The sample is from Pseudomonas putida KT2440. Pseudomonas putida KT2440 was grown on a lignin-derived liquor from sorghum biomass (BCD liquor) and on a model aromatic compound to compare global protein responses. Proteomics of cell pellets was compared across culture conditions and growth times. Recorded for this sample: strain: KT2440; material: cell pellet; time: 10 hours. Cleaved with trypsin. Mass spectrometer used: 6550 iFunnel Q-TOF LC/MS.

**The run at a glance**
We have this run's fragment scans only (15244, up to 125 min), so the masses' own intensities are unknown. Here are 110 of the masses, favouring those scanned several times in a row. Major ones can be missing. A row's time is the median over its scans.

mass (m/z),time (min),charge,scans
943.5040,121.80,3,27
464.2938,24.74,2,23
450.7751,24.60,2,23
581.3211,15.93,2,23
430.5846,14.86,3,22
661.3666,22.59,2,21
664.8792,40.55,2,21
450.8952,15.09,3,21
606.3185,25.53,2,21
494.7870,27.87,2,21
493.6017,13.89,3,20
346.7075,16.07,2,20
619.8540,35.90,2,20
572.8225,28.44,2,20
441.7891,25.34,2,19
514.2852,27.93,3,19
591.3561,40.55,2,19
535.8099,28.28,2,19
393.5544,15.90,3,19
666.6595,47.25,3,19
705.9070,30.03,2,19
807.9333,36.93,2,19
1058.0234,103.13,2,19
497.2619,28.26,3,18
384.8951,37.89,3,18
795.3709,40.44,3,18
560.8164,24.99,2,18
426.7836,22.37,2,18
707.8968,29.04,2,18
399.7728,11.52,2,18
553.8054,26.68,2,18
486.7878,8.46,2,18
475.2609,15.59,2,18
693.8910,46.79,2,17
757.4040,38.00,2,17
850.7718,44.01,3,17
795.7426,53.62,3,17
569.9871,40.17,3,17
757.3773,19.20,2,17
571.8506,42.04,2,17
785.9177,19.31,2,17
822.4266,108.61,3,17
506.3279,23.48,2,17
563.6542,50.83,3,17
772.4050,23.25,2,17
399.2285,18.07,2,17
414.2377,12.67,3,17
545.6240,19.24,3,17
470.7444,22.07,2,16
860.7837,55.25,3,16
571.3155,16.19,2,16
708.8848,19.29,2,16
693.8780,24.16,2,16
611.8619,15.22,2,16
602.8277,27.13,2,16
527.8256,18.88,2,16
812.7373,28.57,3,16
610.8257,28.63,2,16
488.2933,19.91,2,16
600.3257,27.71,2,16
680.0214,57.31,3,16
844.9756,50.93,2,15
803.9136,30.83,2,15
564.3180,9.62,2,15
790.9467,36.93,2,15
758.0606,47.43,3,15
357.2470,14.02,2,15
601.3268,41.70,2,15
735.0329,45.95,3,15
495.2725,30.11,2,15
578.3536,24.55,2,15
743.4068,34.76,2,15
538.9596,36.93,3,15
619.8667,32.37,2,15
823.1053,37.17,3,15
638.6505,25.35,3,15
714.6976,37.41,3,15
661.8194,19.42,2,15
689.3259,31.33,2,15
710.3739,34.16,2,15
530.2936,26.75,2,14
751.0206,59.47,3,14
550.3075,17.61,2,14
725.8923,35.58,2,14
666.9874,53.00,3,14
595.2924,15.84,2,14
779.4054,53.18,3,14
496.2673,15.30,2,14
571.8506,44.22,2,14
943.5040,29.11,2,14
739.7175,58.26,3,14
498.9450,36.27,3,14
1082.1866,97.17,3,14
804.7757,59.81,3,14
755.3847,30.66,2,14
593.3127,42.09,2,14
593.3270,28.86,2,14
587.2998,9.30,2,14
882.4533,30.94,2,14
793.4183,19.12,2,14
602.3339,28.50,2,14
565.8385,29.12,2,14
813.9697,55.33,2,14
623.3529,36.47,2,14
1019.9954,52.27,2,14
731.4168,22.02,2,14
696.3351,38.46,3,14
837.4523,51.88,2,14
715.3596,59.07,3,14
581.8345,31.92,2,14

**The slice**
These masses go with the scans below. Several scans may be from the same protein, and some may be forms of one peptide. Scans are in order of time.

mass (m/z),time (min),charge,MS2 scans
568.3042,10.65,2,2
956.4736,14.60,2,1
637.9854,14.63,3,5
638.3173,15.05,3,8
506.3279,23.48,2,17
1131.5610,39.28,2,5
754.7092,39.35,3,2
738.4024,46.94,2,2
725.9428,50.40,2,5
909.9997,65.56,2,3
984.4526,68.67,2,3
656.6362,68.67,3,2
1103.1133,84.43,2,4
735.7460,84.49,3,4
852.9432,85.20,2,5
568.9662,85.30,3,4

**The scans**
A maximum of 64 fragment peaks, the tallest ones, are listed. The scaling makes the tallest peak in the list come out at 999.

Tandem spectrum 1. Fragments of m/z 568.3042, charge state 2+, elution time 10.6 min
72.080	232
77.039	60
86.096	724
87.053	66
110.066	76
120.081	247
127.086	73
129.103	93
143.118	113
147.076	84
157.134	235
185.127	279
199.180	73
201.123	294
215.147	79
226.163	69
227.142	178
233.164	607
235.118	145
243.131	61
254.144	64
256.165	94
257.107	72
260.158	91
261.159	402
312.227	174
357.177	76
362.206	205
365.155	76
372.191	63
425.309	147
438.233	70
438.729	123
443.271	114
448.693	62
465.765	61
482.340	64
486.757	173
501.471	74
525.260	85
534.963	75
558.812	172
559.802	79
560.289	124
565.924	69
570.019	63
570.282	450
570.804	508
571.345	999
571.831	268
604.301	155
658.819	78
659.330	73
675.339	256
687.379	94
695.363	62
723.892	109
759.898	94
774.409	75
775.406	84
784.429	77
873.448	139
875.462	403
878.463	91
Top hit: FITVANVESR
Confidence in the match: 90%
Other contenders: none
From: Glycine--tRNA ligase beta subunit (glyS, Q88RR9)
Fragment annotation: y5 = 604.301, y6 +A = 675.339, y7 +V = 774.409, y8 +T = 875.462, y8++ = 438.233, b2 +FI = 261.159, b3 +T = 362.206, a2 = 233.164, Imm-V = 72.080, Imm-L/I = 86.096, Imm-F = 120.081

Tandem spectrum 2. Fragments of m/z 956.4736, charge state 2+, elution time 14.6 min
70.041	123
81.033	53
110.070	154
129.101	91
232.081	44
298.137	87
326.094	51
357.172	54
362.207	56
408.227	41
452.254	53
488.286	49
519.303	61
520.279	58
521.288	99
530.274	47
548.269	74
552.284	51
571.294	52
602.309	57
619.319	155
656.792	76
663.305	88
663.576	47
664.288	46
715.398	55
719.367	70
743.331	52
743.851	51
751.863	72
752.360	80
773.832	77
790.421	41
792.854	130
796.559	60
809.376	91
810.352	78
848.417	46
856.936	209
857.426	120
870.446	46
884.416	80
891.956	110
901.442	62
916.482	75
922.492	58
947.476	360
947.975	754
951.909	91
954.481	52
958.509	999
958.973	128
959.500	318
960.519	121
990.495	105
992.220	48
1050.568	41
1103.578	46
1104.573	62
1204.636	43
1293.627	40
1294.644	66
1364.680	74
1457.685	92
Top hit: EAPLHASNVAIFNGETNK
Confidence in the match: 90%
Other contenders: none
From: Large ribosomal subunit protein uL24 (rplX, Q88QM4)
Fragment annotation: y3 +TNK = 362.207, y5 +GE = 548.269, y7 +FN = 809.376, y12 = 1293.627, y17++ = 891.956, b3 +EAP = 298.137, b6 +LHA = 619.319, b10 = 990.495, b11 +I = 1103.578, b11++ = 552.284, b13 +FN = 1364.680, y1-H2O = 129.101, b5-H2O = 530.274, b9-H2O = 901.442, p-H2O++ = 947.476, p-NH3++ = 947.975, Imm-H = 110.070, b11 13C = 1104.573

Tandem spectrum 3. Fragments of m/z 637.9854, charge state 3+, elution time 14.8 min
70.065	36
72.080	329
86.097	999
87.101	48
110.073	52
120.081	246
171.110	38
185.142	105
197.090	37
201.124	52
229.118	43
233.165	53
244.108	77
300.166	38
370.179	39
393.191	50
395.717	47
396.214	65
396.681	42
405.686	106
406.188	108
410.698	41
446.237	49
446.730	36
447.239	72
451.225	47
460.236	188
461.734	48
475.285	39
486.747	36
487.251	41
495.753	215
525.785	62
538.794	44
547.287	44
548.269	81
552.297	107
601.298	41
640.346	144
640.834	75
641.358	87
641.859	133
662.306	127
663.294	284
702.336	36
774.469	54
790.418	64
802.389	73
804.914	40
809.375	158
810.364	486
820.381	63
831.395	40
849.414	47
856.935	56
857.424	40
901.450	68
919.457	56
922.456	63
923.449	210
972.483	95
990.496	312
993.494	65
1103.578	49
The same neutral mass as scan 2, at another charge and at about the same time. Shared peaks include scan 2's b10, b11, b11++, y5 and y7.
Top hit: EAPLHASNVAIFNGETNK
Confidence in the match: 90%
Other contenders: none
From: Large ribosomal subunit protein uL24 (rplX, Q88QM4)
Fragment annotation: y5 = 548.269, y6 +N = 662.306, y7 +F = 809.375, y8 +I = 922.456, y8++ = 461.734, y9 +A = 993.494, b8 = 820.381, b8++ = 410.698, b9 +V = 919.457, b9++ = 460.236, b10 +A = 990.496, b10++ = 495.753, b11 +I = 1103.578, b11++ = 552.297, y7-NH3++ = 396.681, b6-H2O = 601.298, b8-H2O = 802.389, b9-H2O = 901.450, b9-H2O++ = 451.225, b10-H2O = 972.483, b10-H2O++ = 486.747, internal VA = 171.110, internal AIFN = 446.237, Imm-P = 70.065, Imm-V = 72.080, Imm-L/I = 86.097, Imm-H = 110.073, Imm-F = 120.081, Imm-L/I 13C = 87.101, b10-H2O++ 13C = 487.251

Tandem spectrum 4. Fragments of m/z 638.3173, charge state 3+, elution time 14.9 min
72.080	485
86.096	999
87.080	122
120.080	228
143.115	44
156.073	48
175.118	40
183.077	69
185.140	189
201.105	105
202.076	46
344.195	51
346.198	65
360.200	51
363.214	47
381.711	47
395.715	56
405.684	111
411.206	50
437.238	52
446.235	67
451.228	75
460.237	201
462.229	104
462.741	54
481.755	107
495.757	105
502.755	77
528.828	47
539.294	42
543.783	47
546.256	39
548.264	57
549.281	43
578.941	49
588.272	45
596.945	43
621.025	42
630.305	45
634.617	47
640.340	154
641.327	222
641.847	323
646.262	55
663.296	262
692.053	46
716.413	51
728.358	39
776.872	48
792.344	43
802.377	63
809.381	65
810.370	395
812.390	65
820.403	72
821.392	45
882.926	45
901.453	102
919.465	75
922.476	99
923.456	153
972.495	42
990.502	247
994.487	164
Against scan 3, this peptide measures about 1.00 Da heavier. Shared peaks include that scan's b9, b9++, b10, b10++ and y5. Moved by the same mass, divided by the ion's charge: scan 3's y6 to 663.296, y7 to 810.370, y8 to 923.456, y8++ to 462.229, y9 to 994.487.
Top hit: EAPLHASNVAIFN(+0.98)GETNK
Confidence in the match: 85%
Other contenders: none
From: Large ribosomal subunit protein uL24 (rplX, Q88QM4)
Fragment annotation: y5 = 548.264, y6 +N(+0.98) = 663.296, y7 +F = 810.370, y7++ = 405.684, y8 +I = 923.456, y8++ = 462.229, y9 +A = 994.487, b8 = 820.403, b9 +V = 919.465, b9++ = 460.237, b10 +A = 990.502, b10++ = 495.757, y3-H2O = 344.195, y6-NH3 = 646.262, b2-H2O = 183.077, b8-H2O = 802.377, b9-H2O = 901.453, b9-H2O++ = 451.228, b10-H2O = 972.495, b11-NH3++ = 543.783, Imm-V = 72.080, Imm-L/I = 86.096, Imm-F = 120.080

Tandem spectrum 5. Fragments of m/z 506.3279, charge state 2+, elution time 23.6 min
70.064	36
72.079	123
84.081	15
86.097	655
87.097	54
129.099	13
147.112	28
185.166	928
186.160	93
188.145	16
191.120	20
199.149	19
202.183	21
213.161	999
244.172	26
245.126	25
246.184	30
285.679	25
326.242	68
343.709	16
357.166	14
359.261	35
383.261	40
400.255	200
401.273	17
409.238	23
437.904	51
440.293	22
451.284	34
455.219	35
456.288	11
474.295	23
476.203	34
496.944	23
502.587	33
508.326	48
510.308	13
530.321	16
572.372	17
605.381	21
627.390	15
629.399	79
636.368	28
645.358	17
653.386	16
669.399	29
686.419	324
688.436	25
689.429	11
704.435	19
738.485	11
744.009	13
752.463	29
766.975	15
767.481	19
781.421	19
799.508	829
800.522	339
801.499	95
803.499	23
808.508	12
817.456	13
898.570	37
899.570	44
Top hit: LVIGGVNLVK
Confidence in the match: 99%
Other contenders: none
From: Large ribosomal subunit protein uL24 (rplX, Q88QM4)
Fragment annotation: y1 +K = 147.112, y2 +V = 246.184, y3 +L = 359.261, y5 +VN = 572.372, y6 +G = 629.399, y7 +G = 686.419, y7++ = 343.709, y8 +I = 799.508, y8++ = 400.255, y9 +V = 898.570, b2 +LV = 213.161, b3 +I = 326.242, b4 +G = 383.261, b5 +G = 440.293, b7 +VN = 653.386, y4-NH3 = 456.288, y7-NH3 = 669.399, b7-NH3 = 636.368, a2 = 185.166, Imm-V = 72.079, Imm-K-NH3 = 84.081, Imm-L/I = 86.097

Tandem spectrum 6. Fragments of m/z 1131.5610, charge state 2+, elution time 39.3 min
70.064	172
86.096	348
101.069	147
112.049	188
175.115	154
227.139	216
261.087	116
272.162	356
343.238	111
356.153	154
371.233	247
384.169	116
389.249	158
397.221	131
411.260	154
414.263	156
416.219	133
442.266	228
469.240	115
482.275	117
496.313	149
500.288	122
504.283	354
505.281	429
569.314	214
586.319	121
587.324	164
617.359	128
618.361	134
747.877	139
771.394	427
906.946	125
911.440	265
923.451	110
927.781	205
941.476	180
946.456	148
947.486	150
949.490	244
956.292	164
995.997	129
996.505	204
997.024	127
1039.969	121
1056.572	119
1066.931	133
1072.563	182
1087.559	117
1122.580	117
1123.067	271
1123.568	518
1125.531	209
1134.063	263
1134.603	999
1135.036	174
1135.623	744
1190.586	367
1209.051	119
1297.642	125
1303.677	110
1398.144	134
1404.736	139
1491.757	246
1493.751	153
Top hit: TGLVAGSGGASTLNQMEALDTLR
Confidence in the match: 99%
Other contenders: none
From: 3-oxoacyl-[acyl-carrier-protein] synthase 1 (fabB, Q88FC3)
Fragment annotation: y3 +TLR = 389.249, y4 +D = 504.283, y5 +L = 617.359, y10 = 1190.586, y11 +L = 1303.677, y12 +T = 1404.736, y13 +S = 1491.757, y19++ = 946.456, y20++ +V = 995.997, b3 +TGL = 272.162, b4 +V = 371.233, b5 +A = 442.266, b7 +GS = 586.319, b10 +GGA = 771.394, b13 +STL = 1072.563, b12-H2O = 941.476, b15-NH3 = 1297.642, p-H2O++ = 1122.580, p-NH3++ = 1123.067, Imm-L/I = 86.096, y20++ 13C = 996.505, p-NH3++ 13C = 1123.568

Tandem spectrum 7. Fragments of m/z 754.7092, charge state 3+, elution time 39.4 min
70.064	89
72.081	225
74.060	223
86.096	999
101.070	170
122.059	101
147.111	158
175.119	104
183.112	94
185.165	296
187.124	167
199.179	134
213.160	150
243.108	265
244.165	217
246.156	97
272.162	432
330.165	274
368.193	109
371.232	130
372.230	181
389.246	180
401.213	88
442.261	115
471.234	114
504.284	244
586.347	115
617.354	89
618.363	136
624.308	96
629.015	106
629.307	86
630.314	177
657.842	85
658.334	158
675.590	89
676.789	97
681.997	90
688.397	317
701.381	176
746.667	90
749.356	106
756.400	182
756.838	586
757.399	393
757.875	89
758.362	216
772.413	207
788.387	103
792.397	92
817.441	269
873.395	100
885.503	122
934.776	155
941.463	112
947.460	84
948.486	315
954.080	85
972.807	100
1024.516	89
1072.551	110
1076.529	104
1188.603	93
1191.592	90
Same neutral mass as scan 6, at another charge and at about the same time. Shared peaks include that scan's b3, b4, b5, b13, y3, y4 and y5.
Top hit: TGLVAGSGGASTLNQMEALDTLR
Confidence in the match: 99%
Other contenders: none
From: 3-oxoacyl-[acyl-carrier-protein] synthase 1 (fabB, Q88FC3)
Fragment annotation: y1 +R = 175.119, y3 +TL = 389.246, y4 +D = 504.284, y5 +L = 617.354, y6 +A = 688.397, y7 +E = 817.441, y8 +M = 948.486, y9 +Q = 1076.529, b3 +TGL = 272.162, b4 +V = 371.232, b5 +A = 442.261, b13 = 1072.551, y3-NH3 = 372.230, b12-H2O = 941.463, a1 = 74.060, a3 = 244.165, internal LDT = 330.165, Imm-V = 72.081, Imm-L/I = 86.096, Imm-Q = 101.070

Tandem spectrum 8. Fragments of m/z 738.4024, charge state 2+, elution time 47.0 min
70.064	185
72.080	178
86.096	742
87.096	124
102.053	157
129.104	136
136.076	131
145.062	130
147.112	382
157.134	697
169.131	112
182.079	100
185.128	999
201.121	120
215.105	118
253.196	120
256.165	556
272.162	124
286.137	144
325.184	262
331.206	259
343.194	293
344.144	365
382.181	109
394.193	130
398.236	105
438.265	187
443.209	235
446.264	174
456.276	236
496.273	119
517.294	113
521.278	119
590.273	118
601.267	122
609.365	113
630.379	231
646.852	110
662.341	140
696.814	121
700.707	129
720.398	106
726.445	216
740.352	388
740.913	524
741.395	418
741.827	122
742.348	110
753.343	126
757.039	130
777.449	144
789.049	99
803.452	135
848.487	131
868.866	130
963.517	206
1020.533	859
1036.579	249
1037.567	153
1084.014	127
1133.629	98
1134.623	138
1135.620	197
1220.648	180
Top hit: ALASLGDAFLAGIEK
Confidence in the match: 99%
Other contenders: none
From: Glycine--tRNA ligase beta subunit (glyS, Q88RR9)
Fragment annotation: y1 +K = 147.112, y4 +GIE = 446.264, y5 +A = 517.294, y6 +L = 630.379, y7 +F = 777.449, y8 +A = 848.487, y9 +D = 963.517, y10 +G = 1020.533, y11 +L = 1133.629, y12 +S = 1220.648, b2 +AL = 185.128, b3 +A = 256.165, b4 +S = 343.194, b5 +L = 456.276, b4-H2O = 325.184, b5-H2O = 438.265, a2 = 157.134, internal SL = 201.121, internal LAS = 272.162, internal LGD = 286.137, Imm-L/I = 86.096

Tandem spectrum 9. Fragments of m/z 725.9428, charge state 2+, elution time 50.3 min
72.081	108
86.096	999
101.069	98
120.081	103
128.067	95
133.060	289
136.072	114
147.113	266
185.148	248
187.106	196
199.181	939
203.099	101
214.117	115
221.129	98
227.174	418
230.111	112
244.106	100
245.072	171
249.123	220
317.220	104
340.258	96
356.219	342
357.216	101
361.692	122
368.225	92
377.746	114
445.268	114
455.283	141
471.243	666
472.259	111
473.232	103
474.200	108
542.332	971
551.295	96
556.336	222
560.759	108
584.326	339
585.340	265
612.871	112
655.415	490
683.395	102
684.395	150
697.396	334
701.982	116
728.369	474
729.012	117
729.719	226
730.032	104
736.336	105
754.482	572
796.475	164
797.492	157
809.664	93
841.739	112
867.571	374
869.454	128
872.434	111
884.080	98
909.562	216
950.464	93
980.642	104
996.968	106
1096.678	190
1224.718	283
Top hit: LIEDILVLPQGLK
Confidence in the match: 99%
Other contenders: none
From: MaoC domain protein (PP_4817, Q88DK8)
Fragment annotation: y1 +K = 147.113, y3 +GL = 317.220, y4 +Q = 445.268, y5 +P = 542.332, y6 +L = 655.415, y7 +V = 754.482, y7++ = 377.746, y8 +L = 867.571, y9 +I = 980.642, y11 +ED = 1224.718, y11++ = 612.871, b2 +LI = 227.174, b3 +E = 356.219, b4 +D = 471.243, b5 +I = 584.326, b7 +LV = 796.475, b8 +L = 909.562, a2 = 199.181, a5 = 556.336, Imm-V = 72.081, Imm-L/I = 86.096

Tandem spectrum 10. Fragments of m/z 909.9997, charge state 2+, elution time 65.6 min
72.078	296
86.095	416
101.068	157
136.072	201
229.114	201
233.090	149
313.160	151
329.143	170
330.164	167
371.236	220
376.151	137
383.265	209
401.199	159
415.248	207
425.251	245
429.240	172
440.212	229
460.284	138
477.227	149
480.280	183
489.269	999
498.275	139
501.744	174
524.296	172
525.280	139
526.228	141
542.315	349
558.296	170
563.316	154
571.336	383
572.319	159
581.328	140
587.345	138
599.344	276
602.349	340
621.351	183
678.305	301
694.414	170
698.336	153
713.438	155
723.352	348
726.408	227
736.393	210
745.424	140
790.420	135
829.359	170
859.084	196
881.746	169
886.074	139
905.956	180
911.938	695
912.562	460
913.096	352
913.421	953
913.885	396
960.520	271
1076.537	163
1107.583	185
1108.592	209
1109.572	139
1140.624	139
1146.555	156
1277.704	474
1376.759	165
Top hit: LDTLVGIFGIGMLPTGSK
Confidence in the match: 99%
Other contenders: none
From: Glycine--tRNA ligase beta subunit (glyS, Q88RR9)
Fragment annotation: y5 = 489.269, y6 +L = 602.349, y8 +GM = 790.420, y10 +GI = 960.520, y11 +F = 1107.583, y13 +GI = 1277.704, y14 +V = 1376.759, y15++ +L = 745.424, b2 +LD = 229.114, b3 +T = 330.164, b5 +LV = 542.315, b6 +G = 599.344, b6-H2O = 581.328, b7-H2O = 694.414, internal LVGI = 383.265, Imm-V = 72.078, Imm-L/I = 86.095, y11 13C = 1108.592

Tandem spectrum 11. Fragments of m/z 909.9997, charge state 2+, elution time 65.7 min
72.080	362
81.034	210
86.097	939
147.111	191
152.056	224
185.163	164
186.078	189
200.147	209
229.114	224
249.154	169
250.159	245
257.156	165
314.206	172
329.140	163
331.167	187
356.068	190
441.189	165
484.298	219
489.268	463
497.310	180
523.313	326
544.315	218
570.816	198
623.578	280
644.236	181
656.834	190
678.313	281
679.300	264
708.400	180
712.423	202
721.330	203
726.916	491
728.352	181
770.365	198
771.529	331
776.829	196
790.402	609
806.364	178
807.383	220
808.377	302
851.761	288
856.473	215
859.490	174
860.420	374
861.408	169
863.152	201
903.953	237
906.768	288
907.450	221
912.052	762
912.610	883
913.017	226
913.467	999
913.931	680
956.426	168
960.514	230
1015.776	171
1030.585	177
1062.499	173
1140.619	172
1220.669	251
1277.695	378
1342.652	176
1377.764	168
Same precursor as scan 10 and at about the same time. The peaks in common include scan 10's b2, y5, y8, y10 and y13.
Top hit: LDTLVGIFGIGMLPTGSK
Confidence in the match: 90%
Other contenders: none
From: Glycine--tRNA ligase beta subunit (glyS, Q88RR9)
Fragment annotation: y1 +K = 147.111, y5 = 489.268, y8 +GML = 790.402, y10 +GI = 960.514, y12 +IF = 1220.669, y13 +G = 1277.695, b2 +LD = 229.114, b7 = 712.423, b8 +F = 859.490, internal TLV = 314.206, Imm-V = 72.080, Imm-L/I = 86.097

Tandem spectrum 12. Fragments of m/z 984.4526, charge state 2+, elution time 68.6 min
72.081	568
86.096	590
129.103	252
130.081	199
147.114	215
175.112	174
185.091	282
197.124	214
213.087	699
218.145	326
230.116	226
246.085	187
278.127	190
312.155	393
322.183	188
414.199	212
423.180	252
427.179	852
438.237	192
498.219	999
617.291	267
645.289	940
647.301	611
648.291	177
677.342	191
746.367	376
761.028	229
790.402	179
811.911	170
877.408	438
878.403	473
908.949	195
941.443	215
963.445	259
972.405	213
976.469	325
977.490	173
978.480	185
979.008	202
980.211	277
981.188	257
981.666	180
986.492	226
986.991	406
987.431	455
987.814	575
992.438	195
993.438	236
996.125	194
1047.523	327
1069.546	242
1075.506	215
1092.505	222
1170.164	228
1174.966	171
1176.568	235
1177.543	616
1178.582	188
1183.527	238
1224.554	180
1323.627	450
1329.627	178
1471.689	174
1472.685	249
Top hit: DPVDAFFEAVMVNAEDAK
Confidence in the match: 99%
Other contenders: none
From: Glycine--tRNA ligase beta subunit (glyS, Q88RR9)
Fragment annotation: y1 +K = 147.114, y6 = 647.301, y7 +V = 746.367, y8 +M = 877.408, y9 +V = 976.469, y10 +A = 1047.523, y11 +E = 1176.568, y12 +F = 1323.627, b2 +DP = 213.087, b3 +V = 312.155, b4 +D = 427.179, b5 +A = 498.219, b6 +F = 645.289, b9 +FEA = 992.438, y1-H2O = 129.103, a2 = 185.091, a6 = 617.291, internal VNAE = 414.199, Imm-V = 72.081, y8 13C = 878.403, b9 13C = 993.438

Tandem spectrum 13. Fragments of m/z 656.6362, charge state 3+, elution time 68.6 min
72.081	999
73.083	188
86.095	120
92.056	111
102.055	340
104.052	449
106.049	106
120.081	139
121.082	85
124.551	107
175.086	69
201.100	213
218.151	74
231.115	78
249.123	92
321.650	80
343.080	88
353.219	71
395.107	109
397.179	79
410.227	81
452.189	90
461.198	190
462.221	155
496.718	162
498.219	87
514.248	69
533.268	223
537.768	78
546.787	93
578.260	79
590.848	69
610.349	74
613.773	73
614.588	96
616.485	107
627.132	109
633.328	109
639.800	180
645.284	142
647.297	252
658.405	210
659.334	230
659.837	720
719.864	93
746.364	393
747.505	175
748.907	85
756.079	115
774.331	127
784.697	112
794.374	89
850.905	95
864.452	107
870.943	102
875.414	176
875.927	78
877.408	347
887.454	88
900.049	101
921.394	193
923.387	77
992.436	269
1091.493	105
Same neutral mass as scan 12, in a different charge state and at about the same time. The peaks in common include scan 12's b5, b6, b9, y6, y7 and y8.
Top hit: DPVDAFFEAVMVNAEDAK
Confidence in the match: 99%
Other contenders: none
From: Glycine--tRNA ligase beta subunit (glyS, Q88RR9)
Fragment annotation: y2 +AK = 218.151, y4 +ED = 462.221, y6 +NA = 647.297, y7 +V = 746.364, y8 +M = 877.408, b5 = 498.219, b6 +F = 645.284, b8 +FE = 921.394, b9 +A = 992.436, b10 +V = 1091.493, b7-H2O = 774.331, Imm-V = 72.081, Imm-E = 102.055, Imm-M = 104.052, Imm-F = 120.081, Imm-V 13C = 73.083

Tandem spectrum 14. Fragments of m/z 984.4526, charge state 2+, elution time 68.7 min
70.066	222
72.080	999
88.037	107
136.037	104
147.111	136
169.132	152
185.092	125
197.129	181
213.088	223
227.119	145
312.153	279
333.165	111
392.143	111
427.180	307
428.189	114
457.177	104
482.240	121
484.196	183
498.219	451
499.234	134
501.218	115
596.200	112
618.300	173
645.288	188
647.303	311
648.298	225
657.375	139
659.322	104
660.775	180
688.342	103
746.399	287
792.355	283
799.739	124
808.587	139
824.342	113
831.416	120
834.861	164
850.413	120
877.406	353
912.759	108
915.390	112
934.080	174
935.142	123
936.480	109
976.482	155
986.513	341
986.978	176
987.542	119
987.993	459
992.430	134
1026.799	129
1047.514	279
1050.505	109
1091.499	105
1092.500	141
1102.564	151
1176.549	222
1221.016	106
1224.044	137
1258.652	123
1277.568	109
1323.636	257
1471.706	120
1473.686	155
Same precursor as scan 12 and at about the same time. Shared peaks include that scan's b9, y1, y6, y8, y9, y10, y11 and y12.
Top hit: DPVDAFFEAVMVNAEDAK
Confidence in the match: 99%
Other contenders: none
From: Glycine--tRNA ligase beta subunit (glyS, Q88RR9)
Fragment annotation: y1 +K = 147.111, y6 = 647.303, y8 +MV = 877.406, y9 +V = 976.482, y10 +A = 1047.514, y11 +E = 1176.549, y12 +F = 1323.636, b2 +DP = 213.088, b3 +V = 312.153, b4 +D = 427.180, b5 +A = 498.219, b6 +F = 645.288, b7 +F = 792.355, b9 +EA = 992.430, b10 +V = 1091.499, a2 = 185.092, internal PV-CO = 169.132, internal PV = 197.129, Imm-P = 70.066, Imm-V = 72.080, b10 13C = 1092.500

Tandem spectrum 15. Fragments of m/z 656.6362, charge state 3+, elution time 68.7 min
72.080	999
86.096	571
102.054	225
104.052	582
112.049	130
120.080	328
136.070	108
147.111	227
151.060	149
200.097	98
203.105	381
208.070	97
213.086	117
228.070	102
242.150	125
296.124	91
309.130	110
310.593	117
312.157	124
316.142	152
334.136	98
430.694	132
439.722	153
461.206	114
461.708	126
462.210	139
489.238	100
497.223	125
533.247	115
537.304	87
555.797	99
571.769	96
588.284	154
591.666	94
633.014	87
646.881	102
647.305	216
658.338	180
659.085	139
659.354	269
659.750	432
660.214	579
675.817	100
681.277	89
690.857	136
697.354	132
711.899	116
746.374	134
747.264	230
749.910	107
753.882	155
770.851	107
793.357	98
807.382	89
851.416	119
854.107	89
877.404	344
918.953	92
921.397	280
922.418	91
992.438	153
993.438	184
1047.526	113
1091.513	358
The same precursor as scan 13 and at about the same time. The peaks in common include that scan's b8, b9, b10, y6, y7 and y8.
Top hit: DPVDAFFEAVMVNAEDAK
Confidence in the match: 99%
Other contenders: none
From: Glycine--tRNA ligase beta subunit (glyS, Q88RR9)
Fragment annotation: y1 +K = 147.111, y5 = 533.247, y6 +N = 647.305, y7 +V = 746.374, y8 +M = 877.404, y10 +AV = 1047.526, b2 +DP = 213.086, b3 +V = 312.157, b8 = 921.397, b9 +A = 992.438, b10 +V = 1091.513, y8-NH3++ = 430.694, Imm-V = 72.080, Imm-E = 102.054, Imm-M = 104.052, Imm-F = 120.080, b9 13C = 993.438

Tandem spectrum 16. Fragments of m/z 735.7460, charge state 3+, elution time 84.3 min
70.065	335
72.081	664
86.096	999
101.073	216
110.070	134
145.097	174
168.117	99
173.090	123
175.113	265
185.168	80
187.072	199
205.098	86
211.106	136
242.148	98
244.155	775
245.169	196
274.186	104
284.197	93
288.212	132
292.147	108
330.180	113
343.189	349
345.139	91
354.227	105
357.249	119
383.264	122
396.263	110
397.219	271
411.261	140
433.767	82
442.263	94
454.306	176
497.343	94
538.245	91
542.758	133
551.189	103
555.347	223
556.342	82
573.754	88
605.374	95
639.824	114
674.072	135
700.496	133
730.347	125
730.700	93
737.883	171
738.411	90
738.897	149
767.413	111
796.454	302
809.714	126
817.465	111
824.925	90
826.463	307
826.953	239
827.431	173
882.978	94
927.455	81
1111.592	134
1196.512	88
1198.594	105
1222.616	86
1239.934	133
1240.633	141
Top hit: ATVGLLPTIVEDSLNDLPIPK
Confidence in the match: 90%
Other contenders: none
From: Glycine--tRNA ligase beta subunit (glyS, Q88RR9)
Fragment annotation: y3 +IPK = 357.249, y4 +P = 454.306, y5++ +L = 284.197, y7 +ND = 796.454, y10 +DSL = 1111.592, y11 +E = 1240.633, b2 +AT = 173.090, b5 +VGL = 442.263, b6 +L = 555.347, y11-H2O = 1222.616, a2 = 145.097, internal VGLL = 383.264, internal PTIV = 411.261, Imm-P = 70.065, Imm-V = 72.081, Imm-L/I = 86.096

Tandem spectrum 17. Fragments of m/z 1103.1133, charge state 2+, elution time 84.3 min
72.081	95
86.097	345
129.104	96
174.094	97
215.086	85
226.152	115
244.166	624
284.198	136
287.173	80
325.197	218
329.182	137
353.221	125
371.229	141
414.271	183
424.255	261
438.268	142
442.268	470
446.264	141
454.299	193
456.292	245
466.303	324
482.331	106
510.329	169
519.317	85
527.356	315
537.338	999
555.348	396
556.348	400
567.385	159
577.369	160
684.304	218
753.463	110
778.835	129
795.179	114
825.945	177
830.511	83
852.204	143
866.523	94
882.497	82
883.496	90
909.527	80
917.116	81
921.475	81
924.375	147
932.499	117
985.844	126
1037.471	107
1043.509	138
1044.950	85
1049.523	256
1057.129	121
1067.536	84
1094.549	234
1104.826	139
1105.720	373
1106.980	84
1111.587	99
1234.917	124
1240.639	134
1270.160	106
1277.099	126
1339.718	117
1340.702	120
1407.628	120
The same neutral mass as scan 16, in a different charge state and at about the same time. Shared peaks include that scan's b5, b6, y4, y10 and y11.
Top hit: ATVGLLPTIVEDSLNDLPIPK
Confidence in the match: 99%
Other contenders: none
From: Glycine--tRNA ligase beta subunit (glyS, Q88RR9)
Fragment annotation: y2 +PK = 244.166, y4 +PI = 454.299, y5 +L = 567.385, y8 +LND = 909.527, y10 +DS = 1111.587, y11 +E = 1240.639, y12 +V = 1339.718, y15++ +PTI = 825.945, y16++ +L = 882.497, b4 = 329.182, b5 +L = 442.268, b6 +L = 555.348, b8 +PT = 753.463, b9 +I = 866.523, y2-H2O = 226.152, b5-H2O = 424.255, b6-H2O = 537.338, a5 = 414.271, a6 = 527.356, internal GLL = 284.198, internal TVGL = 371.229, Imm-V = 72.081, Imm-L/I = 86.097

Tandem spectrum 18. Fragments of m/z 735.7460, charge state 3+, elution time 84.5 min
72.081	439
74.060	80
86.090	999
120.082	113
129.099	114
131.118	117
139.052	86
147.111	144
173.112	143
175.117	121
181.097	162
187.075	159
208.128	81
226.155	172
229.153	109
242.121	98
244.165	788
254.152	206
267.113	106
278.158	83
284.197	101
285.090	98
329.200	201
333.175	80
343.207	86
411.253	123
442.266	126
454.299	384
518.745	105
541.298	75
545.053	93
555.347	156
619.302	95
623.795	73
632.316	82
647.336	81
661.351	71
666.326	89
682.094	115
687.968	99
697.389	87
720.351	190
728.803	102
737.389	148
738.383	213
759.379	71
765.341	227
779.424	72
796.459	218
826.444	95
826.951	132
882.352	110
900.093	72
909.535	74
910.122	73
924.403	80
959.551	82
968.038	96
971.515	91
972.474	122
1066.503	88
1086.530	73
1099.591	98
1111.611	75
Same precursor as scan 16 and at about the same time. The peaks in common include scan 16's b5, b6, y4, y5++, y7 and y10.
Top hit: ATVGLLPTIVEDSLNDLPIPK
Confidence in the match: 90%
Other contenders: none
From: Glycine--tRNA ligase beta subunit (glyS, Q88RR9)
Fragment annotation: y1 +K = 147.111, y1++ = 74.060, y2 +P = 244.165, y4 +PI = 454.299, y5++ +L = 284.197, y7 +ND = 796.459, y8 +L = 909.535, y10 +DS = 1111.611, b5 = 442.266, b6 +L = 555.347, y2-H2O = 226.155, y7-NH3 = 779.424, y12-H2O++ = 661.351, b3-H2O = 254.152, Imm-V = 72.081

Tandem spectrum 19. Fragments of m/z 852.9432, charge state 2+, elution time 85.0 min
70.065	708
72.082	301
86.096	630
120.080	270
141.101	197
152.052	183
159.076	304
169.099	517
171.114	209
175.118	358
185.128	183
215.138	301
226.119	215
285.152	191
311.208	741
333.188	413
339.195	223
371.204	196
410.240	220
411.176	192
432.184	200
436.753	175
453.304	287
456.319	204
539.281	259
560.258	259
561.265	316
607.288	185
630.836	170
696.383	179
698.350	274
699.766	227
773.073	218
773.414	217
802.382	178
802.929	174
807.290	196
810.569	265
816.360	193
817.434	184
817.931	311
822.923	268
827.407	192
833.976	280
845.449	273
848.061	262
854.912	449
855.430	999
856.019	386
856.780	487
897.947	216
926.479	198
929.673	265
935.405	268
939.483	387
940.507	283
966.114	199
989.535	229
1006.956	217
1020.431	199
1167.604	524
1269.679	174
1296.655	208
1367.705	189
Top hit: APGLAEQVLEFIFDR
Confidence in the match: 99%
Other contenders: none
From: Glycine--tRNA ligase beta subunit (glyS, Q88RR9)
Fragment annotation: y1 +R = 175.118, y7 = 939.483, y14++ = 817.434, b2 +AP = 169.099, b3 +G = 226.119, b5 +LA = 410.240, b6 +E = 539.281, a2 = 141.101, Imm-P = 70.065, Imm-V = 72.082, Imm-L/I = 86.096, Imm-F = 120.080, y14++ 13C = 817.931

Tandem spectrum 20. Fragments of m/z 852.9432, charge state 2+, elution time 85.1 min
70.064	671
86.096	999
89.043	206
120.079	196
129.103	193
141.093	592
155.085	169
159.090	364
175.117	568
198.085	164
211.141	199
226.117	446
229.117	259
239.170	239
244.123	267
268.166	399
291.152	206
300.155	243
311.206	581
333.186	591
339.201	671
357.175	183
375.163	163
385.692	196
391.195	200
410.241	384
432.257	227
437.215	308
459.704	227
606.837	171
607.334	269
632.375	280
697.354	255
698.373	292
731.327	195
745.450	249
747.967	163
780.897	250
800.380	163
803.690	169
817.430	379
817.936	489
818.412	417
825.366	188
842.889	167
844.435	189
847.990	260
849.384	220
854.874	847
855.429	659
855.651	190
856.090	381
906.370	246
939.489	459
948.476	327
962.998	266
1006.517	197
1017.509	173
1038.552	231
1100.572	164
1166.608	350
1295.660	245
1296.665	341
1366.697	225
Same precursor as scan 19 and at about the same time. Recurring here: scan 19's b3, b5, y1, y7 and y14++.
Top hit: APGLAEQVLEFIFDR
Confidence in the match: 99%
Other contenders: none
From: Glycine--tRNA ligase beta subunit (glyS, Q88RR9)
Fragment annotation: y1 +R = 175.117, y3 +FD = 437.215, y5 +FI = 697.354, y7 +LE = 939.489, y8 +V = 1038.552, y9 +Q = 1166.608, y10 +E = 1295.660, y11 +A = 1366.697, y14++ +PGL = 817.430, b3 +APG = 226.117, b4 +L = 339.201, b5 +A = 410.241, a4 = 311.206, p-NH3++ = 844.435, internal PGL = 268.166, internal EQV = 357.175, Imm-P = 70.064, Imm-L/I = 86.096, Imm-F = 120.079, y14++ 13C = 817.936, y10 13C = 1296.665

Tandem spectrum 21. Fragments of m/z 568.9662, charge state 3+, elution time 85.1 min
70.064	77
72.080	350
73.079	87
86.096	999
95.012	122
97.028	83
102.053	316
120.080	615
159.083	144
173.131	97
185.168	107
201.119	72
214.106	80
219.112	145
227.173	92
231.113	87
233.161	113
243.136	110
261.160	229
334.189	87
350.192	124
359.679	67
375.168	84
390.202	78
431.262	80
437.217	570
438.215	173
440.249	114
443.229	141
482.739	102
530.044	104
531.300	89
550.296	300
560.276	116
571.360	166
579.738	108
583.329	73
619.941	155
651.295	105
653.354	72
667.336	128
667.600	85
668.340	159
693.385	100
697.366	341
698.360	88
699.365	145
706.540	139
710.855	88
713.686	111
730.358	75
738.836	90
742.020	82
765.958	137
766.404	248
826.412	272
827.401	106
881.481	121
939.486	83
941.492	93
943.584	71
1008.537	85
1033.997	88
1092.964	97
Same neutral mass as scan 20, in a different charge state and at about the same time. Shared peaks include scan 20's y3, y5 and y7.
Top hit: APGLAEQVLEFIFDR
Confidence in the match: 90%
Other contenders: none
From: Glycine--tRNA ligase beta subunit (glyS, Q88RR9)
Fragment annotation: y3 +FDR = 437.217, y3++ = 219.112, y4 +I = 550.296, y5 +F = 697.366, y6 +E = 826.412, y7 +L = 939.486, b7 = 667.336, b8 +V = 766.404, b10 +LE = 1008.537, internal LE = 243.136, internal FI = 261.160, internal LEF = 390.202, Imm-P = 70.064, Imm-V = 72.080, Imm-L/I = 86.096, Imm-E = 102.053, Imm-F = 120.080

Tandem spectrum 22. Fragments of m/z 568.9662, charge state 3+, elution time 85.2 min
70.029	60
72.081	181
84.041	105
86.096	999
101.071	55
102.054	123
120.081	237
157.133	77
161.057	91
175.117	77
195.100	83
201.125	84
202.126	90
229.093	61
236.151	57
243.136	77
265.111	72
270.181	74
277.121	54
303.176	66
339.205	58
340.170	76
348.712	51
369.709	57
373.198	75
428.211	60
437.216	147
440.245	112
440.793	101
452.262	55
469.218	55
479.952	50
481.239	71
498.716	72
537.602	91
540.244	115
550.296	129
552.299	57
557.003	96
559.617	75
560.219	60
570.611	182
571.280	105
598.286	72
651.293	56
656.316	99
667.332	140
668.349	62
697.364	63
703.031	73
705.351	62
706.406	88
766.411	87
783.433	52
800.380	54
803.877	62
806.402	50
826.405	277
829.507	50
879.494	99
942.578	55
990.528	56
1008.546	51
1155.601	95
Same precursor as scan 21 and at about the same time. Shared peaks include that scan's b7, b8, b10, y3, y4, y5 and y6.
Top hit: APGLAEQVLEFIFDR
Confidence in the match: 99%
Other contenders: none
From: Glycine--tRNA ligase beta subunit (glyS, Q88RR9)
Fragment annotation: y1 +R = 175.117, y3 +FD = 437.216, y4 +I = 550.296, y5 +F = 697.364, y6 +E = 826.405, b4 = 339.205, b7 +AEQ = 667.332, b8 +V = 766.411, b9 +L = 879.494, b10 +E = 1008.546, b11 +F = 1155.601, b10-H2O = 990.528, internal AEQV = 428.211, Imm-V = 72.081, Imm-L/I = 86.096, Imm-Q = 101.071, Imm-E = 102.054, Imm-F = 120.081

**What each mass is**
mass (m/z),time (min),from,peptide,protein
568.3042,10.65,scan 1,FITVANVESR,glyS
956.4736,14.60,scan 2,EAPLHASNVAIFNGETNK,rplX
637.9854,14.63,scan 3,EAPLHASNVAIFNGETNK,rplX
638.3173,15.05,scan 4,EAPLHASNVAIFN(+0.98)GETNK,rplX
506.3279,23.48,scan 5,LVIGGVNLVK,rplX
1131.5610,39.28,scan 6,TGLVAGSGGASTLNQMEALDTLR,fabB
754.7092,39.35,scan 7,TGLVAGSGGASTLNQMEALDTLR,fabB
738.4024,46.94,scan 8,ALASLGDAFLAGIEK,glyS
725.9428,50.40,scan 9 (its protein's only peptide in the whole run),LIEDILVLPQGLK,MaoC domain protein (Q88DK8) (rests on one peptide)
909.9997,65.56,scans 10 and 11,LDTLVGIFGIGMLPTGSK,glyS
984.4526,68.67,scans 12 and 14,DPVDAFFEAVMVNAEDAK,glyS
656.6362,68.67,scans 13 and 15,DPVDAFFEAVMVNAEDAK,glyS
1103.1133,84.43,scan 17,ATVGLLPTIVEDSLNDLPIPK,glyS
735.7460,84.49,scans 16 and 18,ATVGLLPTIVEDSLNDLPIPK,glyS
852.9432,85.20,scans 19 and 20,APGLAEQVLEFIFDR,glyS
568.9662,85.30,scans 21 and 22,APGLAEQVLEFIFDR,glyS

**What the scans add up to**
- Scans 1, 8, 10, 11, 12, 13, 14, 15, 16, 17, 18, 19, 20, 21 and 22: 6 peptides of Glycine--tRNA ligase beta subunit (glyS, Q88RR9). These scans cover residues 19-33, 122-142, 296-305, 453-470, 512-526 and 641-658 of its 684 residues.
- Scans 2, 3, 4 and 5: 2 peptides of Large ribosomal subunit protein uL24 (rplX, Q88QM4). These scans cover residues 33-42 and 61-78 of its 104 residues.